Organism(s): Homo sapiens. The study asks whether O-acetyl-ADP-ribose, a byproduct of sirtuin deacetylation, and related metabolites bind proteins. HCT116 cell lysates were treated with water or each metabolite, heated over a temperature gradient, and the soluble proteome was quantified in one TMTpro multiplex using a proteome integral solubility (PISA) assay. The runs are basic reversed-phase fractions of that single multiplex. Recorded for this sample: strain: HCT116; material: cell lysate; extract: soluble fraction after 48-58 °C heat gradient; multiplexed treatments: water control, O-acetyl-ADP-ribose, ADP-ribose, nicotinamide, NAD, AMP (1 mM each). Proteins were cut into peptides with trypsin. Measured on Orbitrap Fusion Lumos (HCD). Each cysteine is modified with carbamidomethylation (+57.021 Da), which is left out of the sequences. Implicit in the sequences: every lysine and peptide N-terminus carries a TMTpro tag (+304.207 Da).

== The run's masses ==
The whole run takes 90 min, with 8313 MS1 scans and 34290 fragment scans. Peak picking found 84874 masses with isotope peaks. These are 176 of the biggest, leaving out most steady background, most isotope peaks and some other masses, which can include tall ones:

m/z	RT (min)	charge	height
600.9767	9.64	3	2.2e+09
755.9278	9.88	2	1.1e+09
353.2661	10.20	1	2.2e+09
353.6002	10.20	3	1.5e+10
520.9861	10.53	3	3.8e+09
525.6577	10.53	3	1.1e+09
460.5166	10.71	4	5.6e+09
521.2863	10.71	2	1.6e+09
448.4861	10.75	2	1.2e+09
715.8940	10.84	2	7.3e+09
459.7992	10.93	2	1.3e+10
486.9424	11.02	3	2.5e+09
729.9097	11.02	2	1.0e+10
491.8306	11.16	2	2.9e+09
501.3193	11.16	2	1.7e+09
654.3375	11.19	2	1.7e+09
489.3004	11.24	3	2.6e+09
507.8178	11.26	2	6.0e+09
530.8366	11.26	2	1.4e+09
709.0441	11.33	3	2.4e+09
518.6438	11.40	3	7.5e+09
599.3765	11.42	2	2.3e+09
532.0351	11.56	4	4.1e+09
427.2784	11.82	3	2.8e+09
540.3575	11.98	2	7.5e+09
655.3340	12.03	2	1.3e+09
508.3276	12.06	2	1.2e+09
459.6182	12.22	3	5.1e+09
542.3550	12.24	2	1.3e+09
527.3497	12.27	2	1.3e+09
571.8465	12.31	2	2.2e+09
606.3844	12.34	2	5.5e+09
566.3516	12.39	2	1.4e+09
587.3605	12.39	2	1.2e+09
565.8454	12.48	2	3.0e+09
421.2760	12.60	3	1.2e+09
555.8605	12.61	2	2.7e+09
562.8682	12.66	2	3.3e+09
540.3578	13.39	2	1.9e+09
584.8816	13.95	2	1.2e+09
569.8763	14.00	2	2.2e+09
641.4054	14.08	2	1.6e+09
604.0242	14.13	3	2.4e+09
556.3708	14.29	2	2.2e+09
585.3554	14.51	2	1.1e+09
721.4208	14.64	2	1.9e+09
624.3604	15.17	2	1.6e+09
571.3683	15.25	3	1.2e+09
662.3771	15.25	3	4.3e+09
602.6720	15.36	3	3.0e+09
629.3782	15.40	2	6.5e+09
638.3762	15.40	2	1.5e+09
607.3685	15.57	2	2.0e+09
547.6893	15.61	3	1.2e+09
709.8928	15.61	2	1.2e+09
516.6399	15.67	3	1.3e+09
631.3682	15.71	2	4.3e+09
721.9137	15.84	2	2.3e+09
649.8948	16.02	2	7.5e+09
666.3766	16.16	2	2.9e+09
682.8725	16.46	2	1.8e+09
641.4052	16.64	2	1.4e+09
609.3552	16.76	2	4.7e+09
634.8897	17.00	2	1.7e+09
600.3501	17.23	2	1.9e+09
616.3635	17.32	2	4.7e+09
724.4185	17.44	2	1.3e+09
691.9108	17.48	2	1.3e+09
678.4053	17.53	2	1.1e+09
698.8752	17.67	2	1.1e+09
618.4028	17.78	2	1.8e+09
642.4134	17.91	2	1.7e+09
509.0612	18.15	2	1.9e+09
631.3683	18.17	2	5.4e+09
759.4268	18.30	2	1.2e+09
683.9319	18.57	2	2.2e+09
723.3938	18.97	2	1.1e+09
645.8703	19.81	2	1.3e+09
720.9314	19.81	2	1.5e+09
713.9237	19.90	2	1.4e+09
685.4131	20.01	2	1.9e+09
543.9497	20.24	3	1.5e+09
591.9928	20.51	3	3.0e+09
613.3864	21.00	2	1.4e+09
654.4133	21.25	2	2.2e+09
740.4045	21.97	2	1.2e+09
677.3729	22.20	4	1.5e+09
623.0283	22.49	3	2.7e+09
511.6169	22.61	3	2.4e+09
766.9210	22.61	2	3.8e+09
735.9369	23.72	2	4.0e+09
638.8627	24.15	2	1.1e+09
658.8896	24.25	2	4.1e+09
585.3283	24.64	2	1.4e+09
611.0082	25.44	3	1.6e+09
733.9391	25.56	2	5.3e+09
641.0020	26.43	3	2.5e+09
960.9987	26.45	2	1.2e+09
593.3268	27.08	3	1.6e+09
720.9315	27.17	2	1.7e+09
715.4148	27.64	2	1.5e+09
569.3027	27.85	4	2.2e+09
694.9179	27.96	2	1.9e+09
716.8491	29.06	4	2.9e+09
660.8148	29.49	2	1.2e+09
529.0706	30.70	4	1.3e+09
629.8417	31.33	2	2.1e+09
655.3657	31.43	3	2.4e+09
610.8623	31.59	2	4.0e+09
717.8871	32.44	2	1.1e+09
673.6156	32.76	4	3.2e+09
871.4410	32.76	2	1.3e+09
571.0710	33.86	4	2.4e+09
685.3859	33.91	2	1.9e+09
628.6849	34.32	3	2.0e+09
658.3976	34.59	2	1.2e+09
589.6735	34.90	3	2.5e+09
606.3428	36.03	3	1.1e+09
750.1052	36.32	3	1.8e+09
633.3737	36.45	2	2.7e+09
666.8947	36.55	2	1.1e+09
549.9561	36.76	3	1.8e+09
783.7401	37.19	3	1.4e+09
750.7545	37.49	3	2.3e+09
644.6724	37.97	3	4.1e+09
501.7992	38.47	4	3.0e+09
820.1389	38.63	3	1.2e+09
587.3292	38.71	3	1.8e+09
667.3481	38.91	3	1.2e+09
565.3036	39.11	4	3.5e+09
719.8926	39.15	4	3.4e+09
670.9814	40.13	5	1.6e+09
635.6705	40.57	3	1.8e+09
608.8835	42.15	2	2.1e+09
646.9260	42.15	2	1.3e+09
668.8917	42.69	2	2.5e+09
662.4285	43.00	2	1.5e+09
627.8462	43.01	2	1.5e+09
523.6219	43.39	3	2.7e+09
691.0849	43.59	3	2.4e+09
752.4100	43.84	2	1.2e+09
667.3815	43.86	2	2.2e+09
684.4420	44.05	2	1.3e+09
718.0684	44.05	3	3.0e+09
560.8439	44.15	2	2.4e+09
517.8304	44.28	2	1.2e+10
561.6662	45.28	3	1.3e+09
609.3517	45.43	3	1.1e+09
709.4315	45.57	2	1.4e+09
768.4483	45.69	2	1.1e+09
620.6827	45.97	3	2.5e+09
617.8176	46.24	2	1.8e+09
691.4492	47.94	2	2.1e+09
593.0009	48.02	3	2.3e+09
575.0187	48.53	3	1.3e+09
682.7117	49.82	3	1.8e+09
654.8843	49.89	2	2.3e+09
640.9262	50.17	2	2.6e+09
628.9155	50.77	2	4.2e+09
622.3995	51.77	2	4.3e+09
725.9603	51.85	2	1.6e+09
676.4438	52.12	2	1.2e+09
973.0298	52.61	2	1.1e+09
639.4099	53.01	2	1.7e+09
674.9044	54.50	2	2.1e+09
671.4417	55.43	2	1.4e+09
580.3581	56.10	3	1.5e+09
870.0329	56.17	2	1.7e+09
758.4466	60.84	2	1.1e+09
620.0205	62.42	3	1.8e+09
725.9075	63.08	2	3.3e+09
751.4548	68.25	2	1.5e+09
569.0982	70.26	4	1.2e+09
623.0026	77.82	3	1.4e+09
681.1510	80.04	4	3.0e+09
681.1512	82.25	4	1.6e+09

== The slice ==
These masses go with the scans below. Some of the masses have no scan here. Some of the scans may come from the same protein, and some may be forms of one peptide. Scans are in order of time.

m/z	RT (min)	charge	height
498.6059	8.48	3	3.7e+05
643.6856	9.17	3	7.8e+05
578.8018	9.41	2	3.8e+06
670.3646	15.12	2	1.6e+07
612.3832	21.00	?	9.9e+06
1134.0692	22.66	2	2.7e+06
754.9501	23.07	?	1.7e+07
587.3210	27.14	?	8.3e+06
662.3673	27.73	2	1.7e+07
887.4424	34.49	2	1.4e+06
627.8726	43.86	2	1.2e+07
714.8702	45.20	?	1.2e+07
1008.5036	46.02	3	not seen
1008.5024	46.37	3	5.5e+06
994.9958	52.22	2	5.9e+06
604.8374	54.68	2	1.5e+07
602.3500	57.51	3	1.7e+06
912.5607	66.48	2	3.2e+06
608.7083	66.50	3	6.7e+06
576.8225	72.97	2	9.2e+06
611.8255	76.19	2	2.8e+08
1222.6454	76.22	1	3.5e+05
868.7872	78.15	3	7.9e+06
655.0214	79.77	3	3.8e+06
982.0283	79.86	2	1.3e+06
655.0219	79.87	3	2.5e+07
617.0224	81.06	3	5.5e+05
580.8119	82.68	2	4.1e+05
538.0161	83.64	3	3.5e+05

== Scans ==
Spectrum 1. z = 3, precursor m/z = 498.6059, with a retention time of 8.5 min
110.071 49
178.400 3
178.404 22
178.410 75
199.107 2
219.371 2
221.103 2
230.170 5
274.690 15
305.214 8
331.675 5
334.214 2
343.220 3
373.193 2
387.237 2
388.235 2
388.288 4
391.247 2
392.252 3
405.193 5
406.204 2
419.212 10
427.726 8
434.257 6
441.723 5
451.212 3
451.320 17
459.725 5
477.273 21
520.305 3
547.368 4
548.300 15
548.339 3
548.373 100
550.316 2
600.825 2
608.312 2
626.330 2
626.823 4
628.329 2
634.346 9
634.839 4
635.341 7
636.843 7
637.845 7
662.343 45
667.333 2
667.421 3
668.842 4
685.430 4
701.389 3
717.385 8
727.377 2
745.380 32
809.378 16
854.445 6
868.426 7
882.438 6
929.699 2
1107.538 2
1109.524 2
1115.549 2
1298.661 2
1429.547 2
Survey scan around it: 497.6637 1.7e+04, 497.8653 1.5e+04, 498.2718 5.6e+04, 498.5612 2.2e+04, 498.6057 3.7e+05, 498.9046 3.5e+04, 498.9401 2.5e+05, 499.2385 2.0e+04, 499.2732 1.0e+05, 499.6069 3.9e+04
Identified fragments: y1 at 451.320 | y2 at 548.373 | y2++ at 274.690 | y3 at 685.430 | y3++ at 343.220 | b1 at 434.257 | b2 at 548.300 | b3 at 662.343 | b4 at 809.378 | y3-H2O at 667.421 | b4-CH4SO at 745.380 | b5-CH4SO at 882.438 | a2 at 520.305 | a3 at 634.346 | prec-CH4SO+++ at 477.273 | imm H at 110.071 | intact tag at 305.214
Candidate peptides:
- ENNM[Oxidation]HPK (prob. 99%)
Source protein: RAB7A-interacting MON1-CCZ1 complex subunit 1 (RIMOC1, A6NDU8)

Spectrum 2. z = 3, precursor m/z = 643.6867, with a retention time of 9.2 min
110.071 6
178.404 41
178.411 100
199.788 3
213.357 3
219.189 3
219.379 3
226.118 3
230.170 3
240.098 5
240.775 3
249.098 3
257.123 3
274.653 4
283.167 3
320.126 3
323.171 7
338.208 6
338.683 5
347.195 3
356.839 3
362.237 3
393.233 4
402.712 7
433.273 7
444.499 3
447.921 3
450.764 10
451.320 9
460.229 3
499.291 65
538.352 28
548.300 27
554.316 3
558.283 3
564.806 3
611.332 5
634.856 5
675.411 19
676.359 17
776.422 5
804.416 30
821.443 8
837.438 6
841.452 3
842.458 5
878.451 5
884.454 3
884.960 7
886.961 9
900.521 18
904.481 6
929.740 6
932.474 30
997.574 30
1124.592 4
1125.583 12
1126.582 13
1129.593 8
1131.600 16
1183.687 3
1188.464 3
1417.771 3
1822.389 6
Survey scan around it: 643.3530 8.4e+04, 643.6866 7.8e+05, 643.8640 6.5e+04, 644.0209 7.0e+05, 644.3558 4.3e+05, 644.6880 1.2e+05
Identified fragments: y1 at 451.320 | y2 at 538.352 | y3 at 675.411 | y3++ at 338.208 | y5 at 900.521 | y5++ at 450.764 | y6 at 997.574 | y6++ at 499.291 | b1 at 362.237 | b2 at 433.273 | b3 at 548.300 | b4 at 676.359 | b5 at 804.416 | b6 at 932.474 | b8 at 1126.582 | y4-H2O++ at 393.233 | y7-H2O++ at 554.316 | a5 at 776.422 | a6 at 904.481 | internal QP at 226.118 | internal QQ at 257.123 | internal QPP at 323.171 | internal PPQH at 460.229 | imm H at 110.071
Candidate peptides:
- GADQQQPPQHSK (prob. 99%)
Source protein: Roquin-1 (RC3H1, Q5TC82)

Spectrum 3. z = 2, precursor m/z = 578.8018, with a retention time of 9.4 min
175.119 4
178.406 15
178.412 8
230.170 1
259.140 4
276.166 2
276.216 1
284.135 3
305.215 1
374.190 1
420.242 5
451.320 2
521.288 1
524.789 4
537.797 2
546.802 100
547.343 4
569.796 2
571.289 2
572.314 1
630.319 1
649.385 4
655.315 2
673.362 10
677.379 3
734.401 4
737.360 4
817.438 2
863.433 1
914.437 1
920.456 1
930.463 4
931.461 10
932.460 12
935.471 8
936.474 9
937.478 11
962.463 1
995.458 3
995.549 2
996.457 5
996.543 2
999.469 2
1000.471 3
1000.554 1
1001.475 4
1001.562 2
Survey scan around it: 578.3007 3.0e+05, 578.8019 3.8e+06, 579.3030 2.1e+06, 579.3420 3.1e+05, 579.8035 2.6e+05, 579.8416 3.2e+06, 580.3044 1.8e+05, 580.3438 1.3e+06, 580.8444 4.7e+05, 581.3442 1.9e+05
Identified fragments: y1 at 175.119 | y2 at 276.166 | y7 at 737.360 | b1 at 420.242 | b2 at 521.288 | b4 at 677.379 | b5 at 734.401 | y2-NH3 at 259.140 | y6-CH4SO at 572.314 | y7-CH4SO at 673.362 | b6-CH4SO at 817.438 | a4 at 649.385 | prec-CH4SO++ at 546.802 | prec-H2O++ at 569.796 | intact tag at 305.215
Candidate peptides:
- DTGVGM[Oxidation]TR (prob. 90%)
Source protein: Endoplasmin (HSP90B1, P14625)

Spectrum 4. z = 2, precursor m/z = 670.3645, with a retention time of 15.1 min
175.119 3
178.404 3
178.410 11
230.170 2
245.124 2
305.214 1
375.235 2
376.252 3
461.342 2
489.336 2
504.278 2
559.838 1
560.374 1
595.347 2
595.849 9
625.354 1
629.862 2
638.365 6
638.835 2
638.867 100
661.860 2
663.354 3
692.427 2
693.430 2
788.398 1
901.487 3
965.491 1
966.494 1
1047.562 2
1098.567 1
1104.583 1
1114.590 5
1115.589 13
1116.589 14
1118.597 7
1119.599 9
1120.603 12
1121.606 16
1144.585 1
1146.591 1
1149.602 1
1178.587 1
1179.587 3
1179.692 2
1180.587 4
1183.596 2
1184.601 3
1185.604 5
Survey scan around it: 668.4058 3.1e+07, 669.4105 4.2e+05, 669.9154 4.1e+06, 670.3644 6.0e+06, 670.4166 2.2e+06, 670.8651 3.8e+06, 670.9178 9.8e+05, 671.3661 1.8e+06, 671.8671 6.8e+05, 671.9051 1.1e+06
Identified fragments: y1 at 175.119 | y3 at 375.235 | y4 at 504.278 | b1 at 376.252 | b2 at 489.336 | b3 at 560.374 | b6 at 965.491 | y2-NH3 at 245.124 | a2 at 461.342 | prec-CH4SO++ at 638.365 | intact tag at 305.214 | b6 isotope at 966.494
Candidate peptides:
- AIAM[Oxidation]EEISR (prob. 85%)
Source protein: Short-chain specific acyl-CoA dehydrogenase, mitochondrial (ACADS, P16219)

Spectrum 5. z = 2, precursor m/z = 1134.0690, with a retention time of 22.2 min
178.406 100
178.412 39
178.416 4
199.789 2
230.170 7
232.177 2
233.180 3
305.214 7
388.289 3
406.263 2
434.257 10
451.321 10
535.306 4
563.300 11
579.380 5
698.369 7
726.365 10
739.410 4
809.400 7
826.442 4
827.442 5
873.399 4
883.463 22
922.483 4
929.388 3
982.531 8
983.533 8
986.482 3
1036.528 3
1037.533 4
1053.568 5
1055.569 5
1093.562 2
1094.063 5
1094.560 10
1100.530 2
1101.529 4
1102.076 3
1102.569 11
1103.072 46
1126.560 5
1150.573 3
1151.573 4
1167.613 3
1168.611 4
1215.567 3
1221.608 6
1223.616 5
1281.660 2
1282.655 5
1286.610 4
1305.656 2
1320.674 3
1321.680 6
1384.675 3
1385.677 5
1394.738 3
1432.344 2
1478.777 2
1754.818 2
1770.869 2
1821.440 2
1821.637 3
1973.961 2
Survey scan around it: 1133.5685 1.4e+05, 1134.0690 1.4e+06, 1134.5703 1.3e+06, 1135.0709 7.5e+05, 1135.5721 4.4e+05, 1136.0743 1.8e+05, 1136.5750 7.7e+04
Identified fragments: y1 at 451.321 | y2 at 579.380 | y3 at 739.410 | y4 at 826.442 | y5 at 883.463 | y6 at 982.531 | y7 at 1053.568 | y8 at 1167.613 | y9 at 1281.660 | y10 at 1394.738 | b1 at 434.257 | b2 at 563.300 | b3 at 726.365 | b4 at 873.399 | b5 at 986.482 | b6 at 1100.530 | b9 at 1384.675 | b4-CH4SO at 809.400 | b5-CH4SO at 922.483 | b6-CH4SO at 1036.528 | b7-CH4SO at 1150.573 | b8-CH4SO at 1221.608 | b9-CH4SO at 1320.674 | a1 at 406.263 | a2 at 535.306 | a3 at 698.369 | prec-CH4SO++ at 1102.076 | intact tag at 305.214 | y6 isotope at 983.533 | b7-CH4SO isotope at 1151.573 | y8 isotope at 1168.611 | b9 isotope at 1385.677
Candidate peptides:
- EEYM[Oxidation]LNNAVGSCQK (prob. 99%)
Source protein: 3-hydroxyisobutyryl-CoA hydrolase, mitochondrial (HIBCH, Q6NVY1)

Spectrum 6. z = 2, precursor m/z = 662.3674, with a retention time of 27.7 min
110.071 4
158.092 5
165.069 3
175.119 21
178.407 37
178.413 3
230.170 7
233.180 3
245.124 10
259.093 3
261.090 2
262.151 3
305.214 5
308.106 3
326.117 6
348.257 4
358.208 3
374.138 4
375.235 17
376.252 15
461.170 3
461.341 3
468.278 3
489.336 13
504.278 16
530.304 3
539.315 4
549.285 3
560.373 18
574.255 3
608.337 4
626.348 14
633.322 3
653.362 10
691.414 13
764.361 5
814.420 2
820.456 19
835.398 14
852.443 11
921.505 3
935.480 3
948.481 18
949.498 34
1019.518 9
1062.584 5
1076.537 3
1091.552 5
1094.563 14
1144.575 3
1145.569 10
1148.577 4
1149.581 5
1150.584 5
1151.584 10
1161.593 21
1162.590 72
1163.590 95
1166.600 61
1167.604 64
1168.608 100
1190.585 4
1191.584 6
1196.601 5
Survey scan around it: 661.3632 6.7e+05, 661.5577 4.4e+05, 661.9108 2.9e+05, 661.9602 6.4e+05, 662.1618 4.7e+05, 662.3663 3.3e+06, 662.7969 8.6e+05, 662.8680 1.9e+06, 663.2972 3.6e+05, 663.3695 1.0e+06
Against scan 4, the neutral mass is about 15.99 Da lighter. Recurring here: scan 4's b1, b2, b3, y1, y3 and y4. Moved by the same mass: scan 4's b6 to 949.498.
Identified fragments: y1 at 175.119 | y2 at 262.151 | y3 at 375.235 | y4 at 504.278 | y5 at 633.322 | y6 at 764.361 | y7 at 835.398 | y8 at 948.481 | b1 at 376.252 | b2 at 489.336 | b3 at 560.373 | b4 at 691.414 | b5 at 820.456 | b6 at 949.498 | b7 at 1062.584 | y1-NH3 at 158.092 | y2-NH3 at 245.124 | y3-NH3 at 358.208 | a1 at 348.257 | a2 at 461.341 | a6 at 921.505 | prec-H2O++ at 653.362 | internal AMEE at 461.170 | intact tag at 305.214
Candidate peptides:
- AIAMEEISR (prob. 99%)
Source protein: Short-chain specific acyl-CoA dehydrogenase, mitochondrial (ACADS, P16219)

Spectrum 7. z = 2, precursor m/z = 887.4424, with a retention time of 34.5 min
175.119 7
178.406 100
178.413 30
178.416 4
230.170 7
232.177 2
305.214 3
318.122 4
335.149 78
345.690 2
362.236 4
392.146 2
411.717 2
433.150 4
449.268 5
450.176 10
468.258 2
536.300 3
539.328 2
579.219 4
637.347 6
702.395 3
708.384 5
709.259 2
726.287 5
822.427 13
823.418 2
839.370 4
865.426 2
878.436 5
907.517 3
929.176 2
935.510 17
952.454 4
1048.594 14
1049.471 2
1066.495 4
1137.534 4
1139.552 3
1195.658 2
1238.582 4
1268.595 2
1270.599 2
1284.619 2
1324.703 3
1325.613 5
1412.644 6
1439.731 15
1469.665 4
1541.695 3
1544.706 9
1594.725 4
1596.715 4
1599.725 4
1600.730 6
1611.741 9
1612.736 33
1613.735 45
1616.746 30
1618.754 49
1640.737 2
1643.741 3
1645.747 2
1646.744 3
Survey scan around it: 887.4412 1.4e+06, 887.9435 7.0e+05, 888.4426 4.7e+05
Identified fragments: y1 at 175.119 | y2 at 335.149 | y3 at 450.176 | y4 at 579.219 | y5 at 726.287 | y6 at 839.370 | y7 at 952.454 | y8 at 1066.495 | y9 at 1137.534 | y10 at 1238.582 | y11 at 1325.613 | y12 at 1412.644 | b1 at 362.236 | b2 at 449.268 | b3 at 536.300 | b4 at 637.347 | b5 at 708.384 | b6 at 822.427 | b7 at 935.510 | b8 at 1048.594 | b9 at 1195.658 | b10 at 1324.703 | b11 at 1439.731 | y2-NH3 at 318.122 | y3-NH3 at 433.150 | y5-NH3 at 709.259 | y8-NH3 at 1049.471 | a7 at 907.517 | prec-H2O++ at 878.436 | internal FED at 392.146 | intact tag at 305.214
Candidate peptides:
- GSSTANLIFEDCR (prob. 99%)
Source protein: Short-chain specific acyl-CoA dehydrogenase, mitochondrial (ACADS, P16219)

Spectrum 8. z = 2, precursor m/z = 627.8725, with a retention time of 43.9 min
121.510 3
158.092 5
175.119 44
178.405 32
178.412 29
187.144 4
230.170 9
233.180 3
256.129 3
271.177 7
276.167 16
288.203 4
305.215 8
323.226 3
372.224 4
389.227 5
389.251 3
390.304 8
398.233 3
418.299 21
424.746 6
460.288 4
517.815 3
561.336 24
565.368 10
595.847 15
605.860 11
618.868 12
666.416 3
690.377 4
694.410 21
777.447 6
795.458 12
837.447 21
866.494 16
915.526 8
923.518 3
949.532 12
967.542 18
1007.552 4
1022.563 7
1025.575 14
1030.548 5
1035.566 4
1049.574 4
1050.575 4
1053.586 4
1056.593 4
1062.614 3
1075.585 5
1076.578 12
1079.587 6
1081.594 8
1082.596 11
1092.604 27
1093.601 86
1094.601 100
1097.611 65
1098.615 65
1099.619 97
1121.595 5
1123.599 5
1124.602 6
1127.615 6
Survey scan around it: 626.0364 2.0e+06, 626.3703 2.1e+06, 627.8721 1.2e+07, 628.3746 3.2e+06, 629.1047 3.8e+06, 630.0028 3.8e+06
Identified fragments: y1 at 175.119 | y2 at 288.203 | y3 at 389.251 | y4 at 460.288 | y5 at 561.336 | y6 at 690.377 | y7 at 837.447 | b1 at 418.299 | b2 at 565.368 | b3 at 694.410 | b4 at 795.458 | b5 at 866.494 | b6 at 967.542 | y1-NH3 at 158.092 | y2-NH3 at 271.177 | y3-NH3 at 372.224 | b4-H2O at 777.447 | b6-H2O at 949.532 | b7-H2O at 1062.614 | a1 at 390.304 | a3 at 666.416 | prec-H2O++ at 618.868 | intact tag at 305.215
Candidate peptides:
- LFETATLR (prob. 99%)
Source protein: Endoplasmin (HSP90B1, P14625)

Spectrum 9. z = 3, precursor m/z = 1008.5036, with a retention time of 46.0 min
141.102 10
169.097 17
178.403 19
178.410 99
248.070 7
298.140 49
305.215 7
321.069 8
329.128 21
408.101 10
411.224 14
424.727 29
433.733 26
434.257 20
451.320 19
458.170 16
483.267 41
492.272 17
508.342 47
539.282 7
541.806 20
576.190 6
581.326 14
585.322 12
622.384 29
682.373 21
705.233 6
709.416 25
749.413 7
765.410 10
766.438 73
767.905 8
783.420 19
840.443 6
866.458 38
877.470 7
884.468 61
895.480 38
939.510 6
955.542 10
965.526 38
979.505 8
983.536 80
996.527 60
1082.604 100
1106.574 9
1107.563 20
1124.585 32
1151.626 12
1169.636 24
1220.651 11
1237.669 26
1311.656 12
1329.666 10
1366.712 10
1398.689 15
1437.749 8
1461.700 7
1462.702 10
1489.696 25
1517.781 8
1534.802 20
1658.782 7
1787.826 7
Identified fragments: y1 at 451.320 | y2 at 508.342 | y3 at 622.384 | y4 at 709.416 | y5 at 766.438 | y6 at 895.480 | y7 at 996.527 | y8 at 1124.585 | y9 at 1237.669 | y10 at 1366.712 | y11 at 1437.749 | y12 at 1534.802 | y12++ at 767.905 | b1 at 434.257 | b2 at 581.326 | b3 at 682.373 | b4 at 783.420 | b5 at 884.468 | b6 at 983.536 | b7 at 1082.604 | b8 at 1169.636 | b9 at 1329.666 | b10 at 1489.696 | y5-NH3 at 749.413 | y6-H2O at 877.470 | y7-NH3 at 979.505 | y8-H2O at 1106.574 | y8-NH3 at 1107.563 | y9-NH3 at 1220.651 | y12-NH3 at 1517.781 | b4-H2O at 765.410 | b5-H2O at 866.458 | b6-H2O at 965.526 | b8-H2O at 1151.626 | b9-H2O at 1311.656 | a6 at 955.542 | a10 at 1461.700 | internal PA-CO at 141.102 | internal PA at 169.097 | internal SC at 248.070 | internal PAE at 298.140 | internal CC at 321.069 | internal CPA at 329.128 | internal SCC at 408.101 | internal PAEL at 411.224 | internal CPAE at 458.170 | internal PAELQ at 539.282 | intact tag at 305.215 | a10 isotope at 1462.702
Candidate peptides:
- EFTTTVVSCCPAELQTEGSNGK (prob. 99%)
Source protein: Alanyl-tRNA editing protein Aarsd1 (AARSD1, Q9BTE6)

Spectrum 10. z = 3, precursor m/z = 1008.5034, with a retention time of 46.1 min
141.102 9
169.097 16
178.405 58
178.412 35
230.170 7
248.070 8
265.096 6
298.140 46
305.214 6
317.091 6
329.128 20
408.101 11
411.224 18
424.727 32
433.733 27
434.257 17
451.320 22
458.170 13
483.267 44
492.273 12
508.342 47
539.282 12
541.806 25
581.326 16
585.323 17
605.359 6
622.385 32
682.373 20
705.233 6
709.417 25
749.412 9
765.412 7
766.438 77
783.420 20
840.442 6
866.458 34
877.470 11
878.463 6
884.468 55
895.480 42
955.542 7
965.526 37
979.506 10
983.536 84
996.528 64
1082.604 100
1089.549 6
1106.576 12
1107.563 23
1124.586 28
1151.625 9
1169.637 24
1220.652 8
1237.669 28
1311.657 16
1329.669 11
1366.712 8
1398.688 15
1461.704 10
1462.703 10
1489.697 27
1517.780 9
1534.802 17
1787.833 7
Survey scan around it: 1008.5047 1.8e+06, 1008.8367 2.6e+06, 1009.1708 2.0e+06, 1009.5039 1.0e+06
The same precursor as scan 9 and at about the same time. The peaks in common include that scan's y4, y5, y6, y7, y8, y9, y10 and y12.
Identified fragments: y1 at 451.320 | y2 at 508.342 | y3 at 622.385 | y4 at 709.417 | y5 at 766.438 | y6 at 895.480 | y7 at 996.528 | y8 at 1124.586 | y9 at 1237.669 | y10 at 1366.712 | y12 at 1534.802 | b1 at 434.257 | b2 at 581.326 | b3 at 682.373 | b4 at 783.420 | b5 at 884.468 | b6 at 983.536 | b7 at 1082.604 | b8 at 1169.637 | b9 at 1329.669 | b10 at 1489.697 | y3-NH3 at 605.359 | y5-NH3 at 749.412 | y6-H2O at 877.470 | y7-NH3 at 979.506 | y8-H2O at 1106.576 | y8-NH3 at 1107.563 | y9-NH3 at 1220.652 | y12-NH3 at 1517.780 | b4-H2O at 765.412 | b5-H2O at 866.458 | b6-H2O at 965.526 | b8-H2O at 1151.625 | b9-H2O at 1311.657 | a6 at 955.542 | a10 at 1461.704 | internal PA-CO at 141.102 | internal PA at 169.097 | internal SC at 248.070 | internal PAE at 298.140 | internal CPA at 329.128 | internal SCC at 408.101 | internal PAEL at 411.224 | internal CPAE at 458.170 | internal PAELQ at 539.282 | intact tag at 305.214 | a10 isotope at 1462.703
Candidate peptides:
- EFTTTVVSCCPAELQTEGSNGK (prob. 99%)
Source protein: Alanyl-tRNA editing protein Aarsd1 (AARSD1, Q9BTE6)

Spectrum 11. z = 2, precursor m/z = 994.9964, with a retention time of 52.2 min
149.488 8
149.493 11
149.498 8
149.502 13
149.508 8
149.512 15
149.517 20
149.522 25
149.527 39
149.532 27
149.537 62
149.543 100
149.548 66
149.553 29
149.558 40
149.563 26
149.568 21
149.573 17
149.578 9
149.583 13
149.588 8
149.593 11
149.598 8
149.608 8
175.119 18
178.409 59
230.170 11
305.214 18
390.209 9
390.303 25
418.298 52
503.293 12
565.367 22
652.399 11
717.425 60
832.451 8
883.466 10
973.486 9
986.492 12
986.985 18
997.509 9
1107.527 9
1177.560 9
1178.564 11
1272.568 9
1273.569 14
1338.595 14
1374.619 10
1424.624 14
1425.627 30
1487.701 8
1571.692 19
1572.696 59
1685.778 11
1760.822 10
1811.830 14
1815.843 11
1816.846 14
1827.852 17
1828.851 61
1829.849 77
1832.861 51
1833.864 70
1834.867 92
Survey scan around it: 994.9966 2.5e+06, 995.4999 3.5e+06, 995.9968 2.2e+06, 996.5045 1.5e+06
Identified fragments: y1 at 175.119 | y3 at 390.209 | y4 at 503.293 | y6 at 717.425 | y7 at 832.451 | y10 at 1177.560 | y12 at 1424.624 | y13 at 1571.692 | b1 at 418.298 | b2 at 565.367 | b3 at 652.399 | b5 at 883.466 | b6 at 997.509 | b8 at 1272.568 | a1 at 390.303 | intact tag at 305.214 | y10 isotope at 1178.564 | b8 isotope at 1273.569
Candidate peptides:
- LFSCANCDTILTNR (prob. 99%)
Source protein: Protein yippee-like 5 (YPEL5, P62699)

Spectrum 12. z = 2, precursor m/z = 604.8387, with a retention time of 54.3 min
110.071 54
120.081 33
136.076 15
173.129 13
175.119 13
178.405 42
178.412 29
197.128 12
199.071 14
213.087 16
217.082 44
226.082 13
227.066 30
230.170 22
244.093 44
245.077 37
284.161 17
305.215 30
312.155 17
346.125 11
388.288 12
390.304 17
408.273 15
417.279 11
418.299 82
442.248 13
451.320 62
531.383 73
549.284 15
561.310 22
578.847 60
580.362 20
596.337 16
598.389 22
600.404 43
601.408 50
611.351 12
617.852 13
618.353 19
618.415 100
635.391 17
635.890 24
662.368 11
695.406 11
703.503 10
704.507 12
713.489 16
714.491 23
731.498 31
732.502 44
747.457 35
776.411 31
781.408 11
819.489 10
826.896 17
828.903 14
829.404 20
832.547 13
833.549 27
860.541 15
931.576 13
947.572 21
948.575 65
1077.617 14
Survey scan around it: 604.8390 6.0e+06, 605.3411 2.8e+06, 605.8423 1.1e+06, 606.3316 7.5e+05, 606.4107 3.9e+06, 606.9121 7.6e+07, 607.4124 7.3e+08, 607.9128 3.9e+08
Identified fragments: b1 at 418.299 | b2 at 531.383 | b3 at 618.415 | b4 at 731.498 | b5 at 832.547 | b6 at 947.572 | y2-H2O at 244.093 | y2-NH3 at 245.077 | b3-H2O at 600.404 | b4-H2O at 713.489 | a1 at 390.304 | a4 at 703.503 | internal TDE at 346.125 | intact tag at 305.215
Candidate peptides:
- LISLTDEN (prob. 98%)
Source protein: Endoplasmin (HSP90B1, P14625)

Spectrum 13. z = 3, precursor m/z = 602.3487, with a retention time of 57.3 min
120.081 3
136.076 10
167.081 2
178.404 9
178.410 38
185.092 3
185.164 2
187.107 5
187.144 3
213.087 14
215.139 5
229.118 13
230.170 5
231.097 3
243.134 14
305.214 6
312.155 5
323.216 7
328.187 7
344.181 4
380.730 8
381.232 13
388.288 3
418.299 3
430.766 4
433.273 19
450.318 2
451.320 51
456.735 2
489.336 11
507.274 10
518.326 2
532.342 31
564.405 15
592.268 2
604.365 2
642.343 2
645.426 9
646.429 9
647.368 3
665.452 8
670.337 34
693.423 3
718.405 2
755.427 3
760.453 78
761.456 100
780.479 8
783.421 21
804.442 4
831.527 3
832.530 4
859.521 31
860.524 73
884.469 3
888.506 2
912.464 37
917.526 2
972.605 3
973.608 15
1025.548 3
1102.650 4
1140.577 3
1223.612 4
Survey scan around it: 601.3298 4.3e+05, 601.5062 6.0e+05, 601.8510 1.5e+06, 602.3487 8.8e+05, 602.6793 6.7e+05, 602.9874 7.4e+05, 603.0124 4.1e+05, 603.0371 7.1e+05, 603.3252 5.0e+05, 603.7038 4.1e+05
Identified fragments: y1 at 451.320 | y2 at 564.405 | y3 at 665.452 | y4 at 780.479 | b2 at 507.274 | b3 at 670.337 | b4 at 783.421 | b5 at 912.464 | b6 at 1025.548 | b7 at 1140.577 | b8-H2O at 1223.612 | a3 at 642.343 | a4 at 755.427 | a5 at 884.469 | imm Y at 136.076 | intact tag at 305.214
Candidate peptides:
- SDYLELDTIK (prob. 90%)
Source protein: Endoplasmin (HSP90B1, P14625)

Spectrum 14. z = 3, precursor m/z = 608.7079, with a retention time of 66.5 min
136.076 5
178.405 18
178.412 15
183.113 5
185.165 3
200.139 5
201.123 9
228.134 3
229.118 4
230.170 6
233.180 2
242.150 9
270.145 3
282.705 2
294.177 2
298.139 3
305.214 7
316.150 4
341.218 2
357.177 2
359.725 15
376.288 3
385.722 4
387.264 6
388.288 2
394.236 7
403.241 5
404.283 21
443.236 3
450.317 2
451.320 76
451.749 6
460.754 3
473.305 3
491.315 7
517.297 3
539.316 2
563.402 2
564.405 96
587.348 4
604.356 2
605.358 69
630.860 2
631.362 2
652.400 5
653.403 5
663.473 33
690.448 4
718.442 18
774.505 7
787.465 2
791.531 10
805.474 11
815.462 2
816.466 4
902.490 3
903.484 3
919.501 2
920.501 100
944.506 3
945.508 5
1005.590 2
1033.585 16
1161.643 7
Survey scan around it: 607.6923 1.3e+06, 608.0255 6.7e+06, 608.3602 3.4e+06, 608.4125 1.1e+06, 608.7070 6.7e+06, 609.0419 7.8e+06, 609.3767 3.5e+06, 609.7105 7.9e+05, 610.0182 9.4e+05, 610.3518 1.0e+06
Identified fragments: y1 at 451.320 | y2 at 564.405 | y2++ at 282.705 | y3 at 663.473 | y4 at 791.531 | b1 at 404.283 | b2 at 491.315 | b3 at 605.358 | b4 at 718.442 | b5 at 805.474 | b6 at 920.501 | b7 at 1033.585 | b8 at 1161.643 | y4-NH3 at 774.505 | b2-H2O at 473.305 | b3-H2O at 587.348 | b5-H2O at 787.465 | b6-H2O at 902.490 | a1 at 376.288 | a4 at 690.448 | a7 at 1005.590 | internal LS-H2O at 183.113 | internal NL-CO at 200.139 | internal LS at 201.123 | internal NL at 228.134 | internal DL at 229.118 | internal LQ at 242.150 | internal LSD-H2O at 298.139 | internal LSD at 316.150 | internal LQV at 341.218 | internal DLQ at 357.177 | intact tag at 305.214
Candidate peptides:
- VSNLSDLQVIK (prob. 99%)
Source protein: Alanyl-tRNA editing protein Aarsd1 (AARSD1, Q9BTE6)

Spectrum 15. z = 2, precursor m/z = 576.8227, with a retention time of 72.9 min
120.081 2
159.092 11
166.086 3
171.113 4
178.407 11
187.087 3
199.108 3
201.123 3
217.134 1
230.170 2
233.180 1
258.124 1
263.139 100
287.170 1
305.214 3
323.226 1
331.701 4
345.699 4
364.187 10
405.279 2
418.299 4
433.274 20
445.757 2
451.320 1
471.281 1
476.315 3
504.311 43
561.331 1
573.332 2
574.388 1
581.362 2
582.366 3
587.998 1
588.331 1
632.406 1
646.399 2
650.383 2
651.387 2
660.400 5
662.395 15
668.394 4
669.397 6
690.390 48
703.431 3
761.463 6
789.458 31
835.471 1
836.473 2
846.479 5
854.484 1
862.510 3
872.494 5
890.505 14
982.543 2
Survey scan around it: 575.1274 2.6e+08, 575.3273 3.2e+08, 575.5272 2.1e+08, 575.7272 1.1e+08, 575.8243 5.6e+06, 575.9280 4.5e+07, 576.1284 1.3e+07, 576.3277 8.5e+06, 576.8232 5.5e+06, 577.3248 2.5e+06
Identified fragments: y1 at 166.086 | y2 at 263.139 | y3 at 364.187 | b1 at 433.274 | b2 at 504.311 | b3 at 690.390 | b4 at 789.458 | b5 at 890.505 | b5-H2O at 872.494 | a1 at 405.279 | a2 at 476.315 | a3 at 662.395 | a4 at 761.463 | a5 at 862.510 | internal TP-CO at 171.113 | internal TP at 199.108 | internal VT at 201.123 | internal AW at 258.124 | imm F at 120.081 | imm W at 159.092 | intact tag at 305.214
Candidate peptides:
- QAWVTPF (prob. 99%)
Source protein: Short-chain specific acyl-CoA dehydrogenase, mitochondrial (ACADS, P16219)

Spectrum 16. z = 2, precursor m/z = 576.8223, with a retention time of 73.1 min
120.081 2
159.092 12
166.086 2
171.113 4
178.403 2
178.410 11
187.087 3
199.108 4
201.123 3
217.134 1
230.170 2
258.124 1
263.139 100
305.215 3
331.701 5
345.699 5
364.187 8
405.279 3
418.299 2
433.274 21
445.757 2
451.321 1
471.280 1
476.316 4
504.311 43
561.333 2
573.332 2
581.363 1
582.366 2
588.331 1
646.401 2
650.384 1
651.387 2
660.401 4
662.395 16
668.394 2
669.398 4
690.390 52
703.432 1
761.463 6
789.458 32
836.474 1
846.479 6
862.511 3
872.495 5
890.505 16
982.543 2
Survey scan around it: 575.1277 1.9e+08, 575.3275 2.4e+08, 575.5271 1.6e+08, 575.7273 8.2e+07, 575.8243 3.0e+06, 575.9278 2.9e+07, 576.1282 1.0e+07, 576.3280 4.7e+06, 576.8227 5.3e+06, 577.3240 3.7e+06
The same precursor as scan 15 and at about the same time. Shared peaks include scan 15's b1, b2, b3, b4, b5, y1, y2 and y3.
Identified fragments: y1 at 166.086 | y2 at 263.139 | y3 at 364.187 | b1 at 433.274 | b2 at 504.311 | b3 at 690.390 | b4 at 789.458 | b5 at 890.505 | b5-H2O at 872.495 | a1 at 405.279 | a2 at 476.316 | a3 at 662.395 | a4 at 761.463 | a5 at 862.511 | internal TP-CO at 171.113 | internal TP at 199.108 | internal VT at 201.123 | internal AW at 258.124 | imm F at 120.081 | imm W at 159.092 | intact tag at 305.215
Candidate peptides:
- QAWVTPF (prob. 99%)
Source protein: Short-chain specific acyl-CoA dehydrogenase, mitochondrial (ACADS, P16219)

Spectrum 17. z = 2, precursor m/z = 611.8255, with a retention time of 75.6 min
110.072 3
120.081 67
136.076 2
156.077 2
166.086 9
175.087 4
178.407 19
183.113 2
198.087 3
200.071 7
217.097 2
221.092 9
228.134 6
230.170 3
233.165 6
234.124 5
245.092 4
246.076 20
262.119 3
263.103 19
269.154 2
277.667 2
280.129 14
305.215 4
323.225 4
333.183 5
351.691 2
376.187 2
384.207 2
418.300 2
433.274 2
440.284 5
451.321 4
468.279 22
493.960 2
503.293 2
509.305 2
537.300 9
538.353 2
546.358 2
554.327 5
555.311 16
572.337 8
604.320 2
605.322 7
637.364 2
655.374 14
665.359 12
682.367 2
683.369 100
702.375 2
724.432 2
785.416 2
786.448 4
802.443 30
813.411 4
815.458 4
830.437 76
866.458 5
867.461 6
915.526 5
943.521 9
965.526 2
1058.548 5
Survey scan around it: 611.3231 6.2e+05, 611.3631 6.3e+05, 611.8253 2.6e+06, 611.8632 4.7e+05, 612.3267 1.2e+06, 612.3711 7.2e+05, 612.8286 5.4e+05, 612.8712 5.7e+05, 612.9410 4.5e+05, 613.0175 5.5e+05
Identified fragments: y1 at 166.086 | y2 at 280.129 | b1 at 468.279 | b2 at 555.311 | b3 at 683.369 | b4 at 830.437 | b5 at 943.521 | y2-H2O at 262.119 | y2-NH3 at 263.103 | y3-NH3 at 376.187 | b2-H2O at 537.300 | b3-H2O at 665.359 | b4-NH3 at 813.411 | a1 at 440.284 | a3 at 655.374 | a4 at 802.443 | a5 at 915.526 | internal IN at 228.134 | imm F at 120.081 | imm Y at 136.076 | intact tag at 305.215
Candidate peptides:
- YSQFINF (prob. 99%)
Source protein: Endoplasmin (HSP90B1, P14625)

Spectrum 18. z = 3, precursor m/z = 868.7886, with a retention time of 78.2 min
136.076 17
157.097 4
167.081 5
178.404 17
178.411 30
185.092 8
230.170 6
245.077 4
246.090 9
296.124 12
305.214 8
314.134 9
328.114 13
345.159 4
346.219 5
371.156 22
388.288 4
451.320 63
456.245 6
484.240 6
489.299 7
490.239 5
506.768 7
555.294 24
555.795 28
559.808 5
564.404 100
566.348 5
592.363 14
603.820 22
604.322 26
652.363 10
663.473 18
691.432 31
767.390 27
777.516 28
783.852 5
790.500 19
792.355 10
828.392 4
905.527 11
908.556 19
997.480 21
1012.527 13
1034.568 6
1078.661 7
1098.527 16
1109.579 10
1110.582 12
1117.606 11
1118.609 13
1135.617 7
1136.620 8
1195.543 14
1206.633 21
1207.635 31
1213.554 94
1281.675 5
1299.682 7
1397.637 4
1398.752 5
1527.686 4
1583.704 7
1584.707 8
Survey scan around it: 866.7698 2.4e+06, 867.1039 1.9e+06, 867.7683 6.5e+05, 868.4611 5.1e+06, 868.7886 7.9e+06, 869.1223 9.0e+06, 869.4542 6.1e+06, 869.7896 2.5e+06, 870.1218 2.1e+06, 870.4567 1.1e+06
Identified fragments: no assignments
Candidate peptides: unidentified

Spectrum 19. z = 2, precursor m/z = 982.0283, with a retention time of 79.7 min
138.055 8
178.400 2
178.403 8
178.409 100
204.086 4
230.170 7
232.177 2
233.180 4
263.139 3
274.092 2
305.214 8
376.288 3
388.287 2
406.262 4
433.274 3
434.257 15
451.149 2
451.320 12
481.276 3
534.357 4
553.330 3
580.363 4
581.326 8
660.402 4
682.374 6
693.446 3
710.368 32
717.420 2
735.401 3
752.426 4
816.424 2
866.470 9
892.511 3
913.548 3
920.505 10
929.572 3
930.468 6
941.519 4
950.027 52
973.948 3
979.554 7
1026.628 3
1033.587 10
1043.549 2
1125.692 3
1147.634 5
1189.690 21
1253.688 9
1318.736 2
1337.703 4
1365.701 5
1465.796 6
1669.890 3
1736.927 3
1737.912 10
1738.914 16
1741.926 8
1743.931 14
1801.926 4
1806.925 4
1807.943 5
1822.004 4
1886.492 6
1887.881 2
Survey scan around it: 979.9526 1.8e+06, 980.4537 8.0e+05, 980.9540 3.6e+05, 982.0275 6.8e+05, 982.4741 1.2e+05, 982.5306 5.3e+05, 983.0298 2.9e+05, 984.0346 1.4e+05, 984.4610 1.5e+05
Identified fragments: y1 at 451.320 | y3 at 816.424 | y4 at 930.468 | y5 at 1043.549 | y7 at 1253.688 | b1 at 434.257 | b2 at 581.326 | b3 at 710.368 | b5 at 920.505 | b6 at 1033.587 | b7 at 1147.634 | b8 at 1365.701 | y2-CH4SO at 534.357 | y3-CH4SO at 752.426 | y4-CH4SO at 866.470 | y5-CH4SO at 979.554 | y7-CH4SO at 1189.690 | y8-CH4SO at 1318.736 | y9-CH4SO at 1465.796 | a1 at 406.262 | a2 at 553.330 | a3 at 682.374 | a5 at 892.511 | a8 at 1337.703 | prec-CH4SO++ at 950.027 | intact tag at 305.214
Candidate peptides:
- EFEPLLNW[Dioxidation]M[Oxidation]K (prob. 90%)
Source protein: Endoplasmin (HSP90B1, P14625)

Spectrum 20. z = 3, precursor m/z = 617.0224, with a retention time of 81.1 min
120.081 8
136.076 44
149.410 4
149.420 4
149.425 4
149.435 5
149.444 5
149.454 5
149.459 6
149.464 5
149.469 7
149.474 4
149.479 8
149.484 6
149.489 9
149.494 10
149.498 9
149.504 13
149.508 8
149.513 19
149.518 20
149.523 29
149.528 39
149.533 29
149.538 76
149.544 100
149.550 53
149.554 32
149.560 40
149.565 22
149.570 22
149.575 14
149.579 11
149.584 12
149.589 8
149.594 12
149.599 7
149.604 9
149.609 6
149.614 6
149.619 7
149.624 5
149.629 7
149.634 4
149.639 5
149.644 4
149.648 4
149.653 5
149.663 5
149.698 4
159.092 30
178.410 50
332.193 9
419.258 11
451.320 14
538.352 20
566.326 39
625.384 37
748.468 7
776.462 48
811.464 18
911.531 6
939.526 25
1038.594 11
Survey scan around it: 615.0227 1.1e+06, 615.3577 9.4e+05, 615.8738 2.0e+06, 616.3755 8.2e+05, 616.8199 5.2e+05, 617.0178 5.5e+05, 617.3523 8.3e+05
Identified fragments: y1 at 451.320 | y2 at 538.352 | y3 at 625.384 | y4 at 811.464 | b1 at 419.258 | b2 at 566.326 | b4 at 776.462 | b5 at 939.526 | b6 at 1038.594 | a4 at 748.468 | a5 at 911.531 | imm F at 120.081 | imm Y at 136.076 | imm W at 159.092
Candidate peptides:
- NFPIYVWSSK (prob. 99%)
Source protein: Endoplasmin (HSP90B1, P14625)

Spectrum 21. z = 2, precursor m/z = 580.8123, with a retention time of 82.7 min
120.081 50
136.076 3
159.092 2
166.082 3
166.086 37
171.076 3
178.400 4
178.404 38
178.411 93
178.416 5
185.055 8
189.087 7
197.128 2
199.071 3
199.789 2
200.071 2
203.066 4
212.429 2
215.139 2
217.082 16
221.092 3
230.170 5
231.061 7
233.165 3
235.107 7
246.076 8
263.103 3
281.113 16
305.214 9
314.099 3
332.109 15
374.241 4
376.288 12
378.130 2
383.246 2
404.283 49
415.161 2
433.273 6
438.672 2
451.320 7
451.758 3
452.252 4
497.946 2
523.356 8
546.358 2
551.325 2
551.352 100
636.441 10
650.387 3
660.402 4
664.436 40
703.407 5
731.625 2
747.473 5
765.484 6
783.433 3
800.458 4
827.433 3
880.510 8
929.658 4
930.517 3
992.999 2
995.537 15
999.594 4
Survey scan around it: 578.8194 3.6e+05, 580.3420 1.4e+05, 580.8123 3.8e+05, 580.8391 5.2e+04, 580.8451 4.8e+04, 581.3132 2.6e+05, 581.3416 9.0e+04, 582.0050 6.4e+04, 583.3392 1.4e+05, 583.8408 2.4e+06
Identified fragments: y1 at 166.086 | y2 at 281.113 | b1 at 404.283 | b2 at 551.352 | b3 at 664.436 | b4 at 765.484 | b5 at 880.510 | b6 at 995.537 | y2-H2O at 263.103 | y3-H2O at 378.130 | b4-H2O at 747.473 | a1 at 376.288 | a2 at 523.356 | a3 at 636.441 | internal TD-CO at 189.087 | internal IT-H2O at 197.128 | internal TD-H2O at 199.071 | internal DD-CO at 203.066 | internal IT at 215.139 | internal TD at 217.082 | internal DD at 231.061 | internal TDD-H2O at 314.099 | internal TDD at 332.109 | imm F at 120.081 | intact tag at 305.214
Candidate peptides:
- VFITDDF (prob. 99%)
Source protein: Endoplasmin (HSP90B1, P14625) (or a close relative)

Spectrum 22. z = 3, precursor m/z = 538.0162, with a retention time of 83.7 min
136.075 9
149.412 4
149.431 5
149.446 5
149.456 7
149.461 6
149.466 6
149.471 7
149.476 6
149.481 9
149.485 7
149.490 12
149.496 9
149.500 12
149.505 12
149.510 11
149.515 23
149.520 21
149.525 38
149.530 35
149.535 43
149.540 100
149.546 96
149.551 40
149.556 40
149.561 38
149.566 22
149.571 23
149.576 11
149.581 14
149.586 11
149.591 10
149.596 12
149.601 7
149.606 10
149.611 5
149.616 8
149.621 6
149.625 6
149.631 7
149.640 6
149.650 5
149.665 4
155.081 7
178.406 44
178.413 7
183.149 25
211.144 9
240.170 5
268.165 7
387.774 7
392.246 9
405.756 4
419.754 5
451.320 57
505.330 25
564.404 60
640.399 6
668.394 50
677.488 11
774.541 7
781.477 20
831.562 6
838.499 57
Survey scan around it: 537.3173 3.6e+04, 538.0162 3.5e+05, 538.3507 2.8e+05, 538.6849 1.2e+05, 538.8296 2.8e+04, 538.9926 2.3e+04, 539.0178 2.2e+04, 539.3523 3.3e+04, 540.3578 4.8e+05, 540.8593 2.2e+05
Identified fragments: y1 at 451.320 | y2 at 564.404 | y3 at 677.488 | y4 at 774.541 | y4++ at 387.774 | y5 at 831.562 | b1 at 392.246 | b2 at 505.330 | b3 at 668.394 | b4 at 781.477 | b5 at 838.499 | a3 at 640.399 | internal LGP at 268.165 | imm Y at 136.075
Candidate peptides:
- SLYLGPILK (prob. 99%)
Source protein: Short-chain specific acyl-CoA dehydrogenase, mitochondrial (ACADS, P16219)

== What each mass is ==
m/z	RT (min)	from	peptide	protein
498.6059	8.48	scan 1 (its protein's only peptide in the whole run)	ENNM[Oxidation]HPK	RIMOC1 (rests on one peptide)
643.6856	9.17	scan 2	GADQQQPPQHSK	RC3H1
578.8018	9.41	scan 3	DTGVGM[Oxidation]TR	HSP90B1
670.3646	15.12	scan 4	AIAM[Oxidation]EEISR	ACADS
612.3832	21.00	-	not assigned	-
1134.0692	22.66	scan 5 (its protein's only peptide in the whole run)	EEYM[Oxidation]LNNAVGSCQK	HIBCH (rests on one peptide)
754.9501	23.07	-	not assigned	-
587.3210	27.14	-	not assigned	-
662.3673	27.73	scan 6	AIAMEEISR	ACADS
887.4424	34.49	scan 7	GSSTANLIFEDCR	ACADS
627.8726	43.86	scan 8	LFETATLR	HSP90B1
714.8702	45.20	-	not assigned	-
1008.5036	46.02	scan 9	EFTTTVVSCCPAELQTEGSNGK	AARSD1
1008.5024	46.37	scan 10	EFTTTVVSCCPAELQTEGSNGK	AARSD1
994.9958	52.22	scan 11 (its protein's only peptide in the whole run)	LFSCANCDTILTNR	YPEL5 (rests on one peptide)
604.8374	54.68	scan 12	LISLTDEN	HSP90B1
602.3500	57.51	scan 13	SDYLELDTIK	HSP90B1
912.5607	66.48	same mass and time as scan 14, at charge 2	VSNLSDLQVIK	AARSD1
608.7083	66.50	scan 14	VSNLSDLQVIK	AARSD1
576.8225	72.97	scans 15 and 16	QAWVTPF	ACADS
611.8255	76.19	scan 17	YSQFINF	HSP90B1
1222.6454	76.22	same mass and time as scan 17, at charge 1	YSQFINF	HSP90B1
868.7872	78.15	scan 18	not assigned	-
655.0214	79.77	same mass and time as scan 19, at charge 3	EFEPLLNW[Dioxidation]M[Oxidation]K	HSP90B1
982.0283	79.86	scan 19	EFEPLLNW[Dioxidation]M[Oxidation]K	HSP90B1
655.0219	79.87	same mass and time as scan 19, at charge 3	EFEPLLNW[Dioxidation]M[Oxidation]K	HSP90B1
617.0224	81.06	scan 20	NFPIYVWSSK	HSP90B1
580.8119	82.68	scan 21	VFITDDF	HSP90B1 (or a close relative)
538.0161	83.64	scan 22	SLYLGPILK	ACADS

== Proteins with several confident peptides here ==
- Scans 3, 8, 12, 13, 17, 19, 20 and 21: 8 peptides of Endoplasmin (HSP90B1, P14625). These scans cover residues 117-124, 149-156, 256-265, 271-285, 416-422, 614-623 and 717-724 of its 803 residues. 1 of the peptides could also come from a close relative.
- Scans 4, 6, 7, 15, 16 and 22: 4 peptides of Short-chain specific acyl-CoA dehydrogenase, mitochondrial (ACADS, P16219). These scans cover residues 99-107, 121-129, 137-143 and 235-247 of its 412 residues.
- Scans 9, 10 and 14: 2 peptides of Alanyl-tRNA editing protein Aarsd1 (AARSD1, Q9BTE6). These scans cover residues 13-34 and 214-224 of its 412 residues.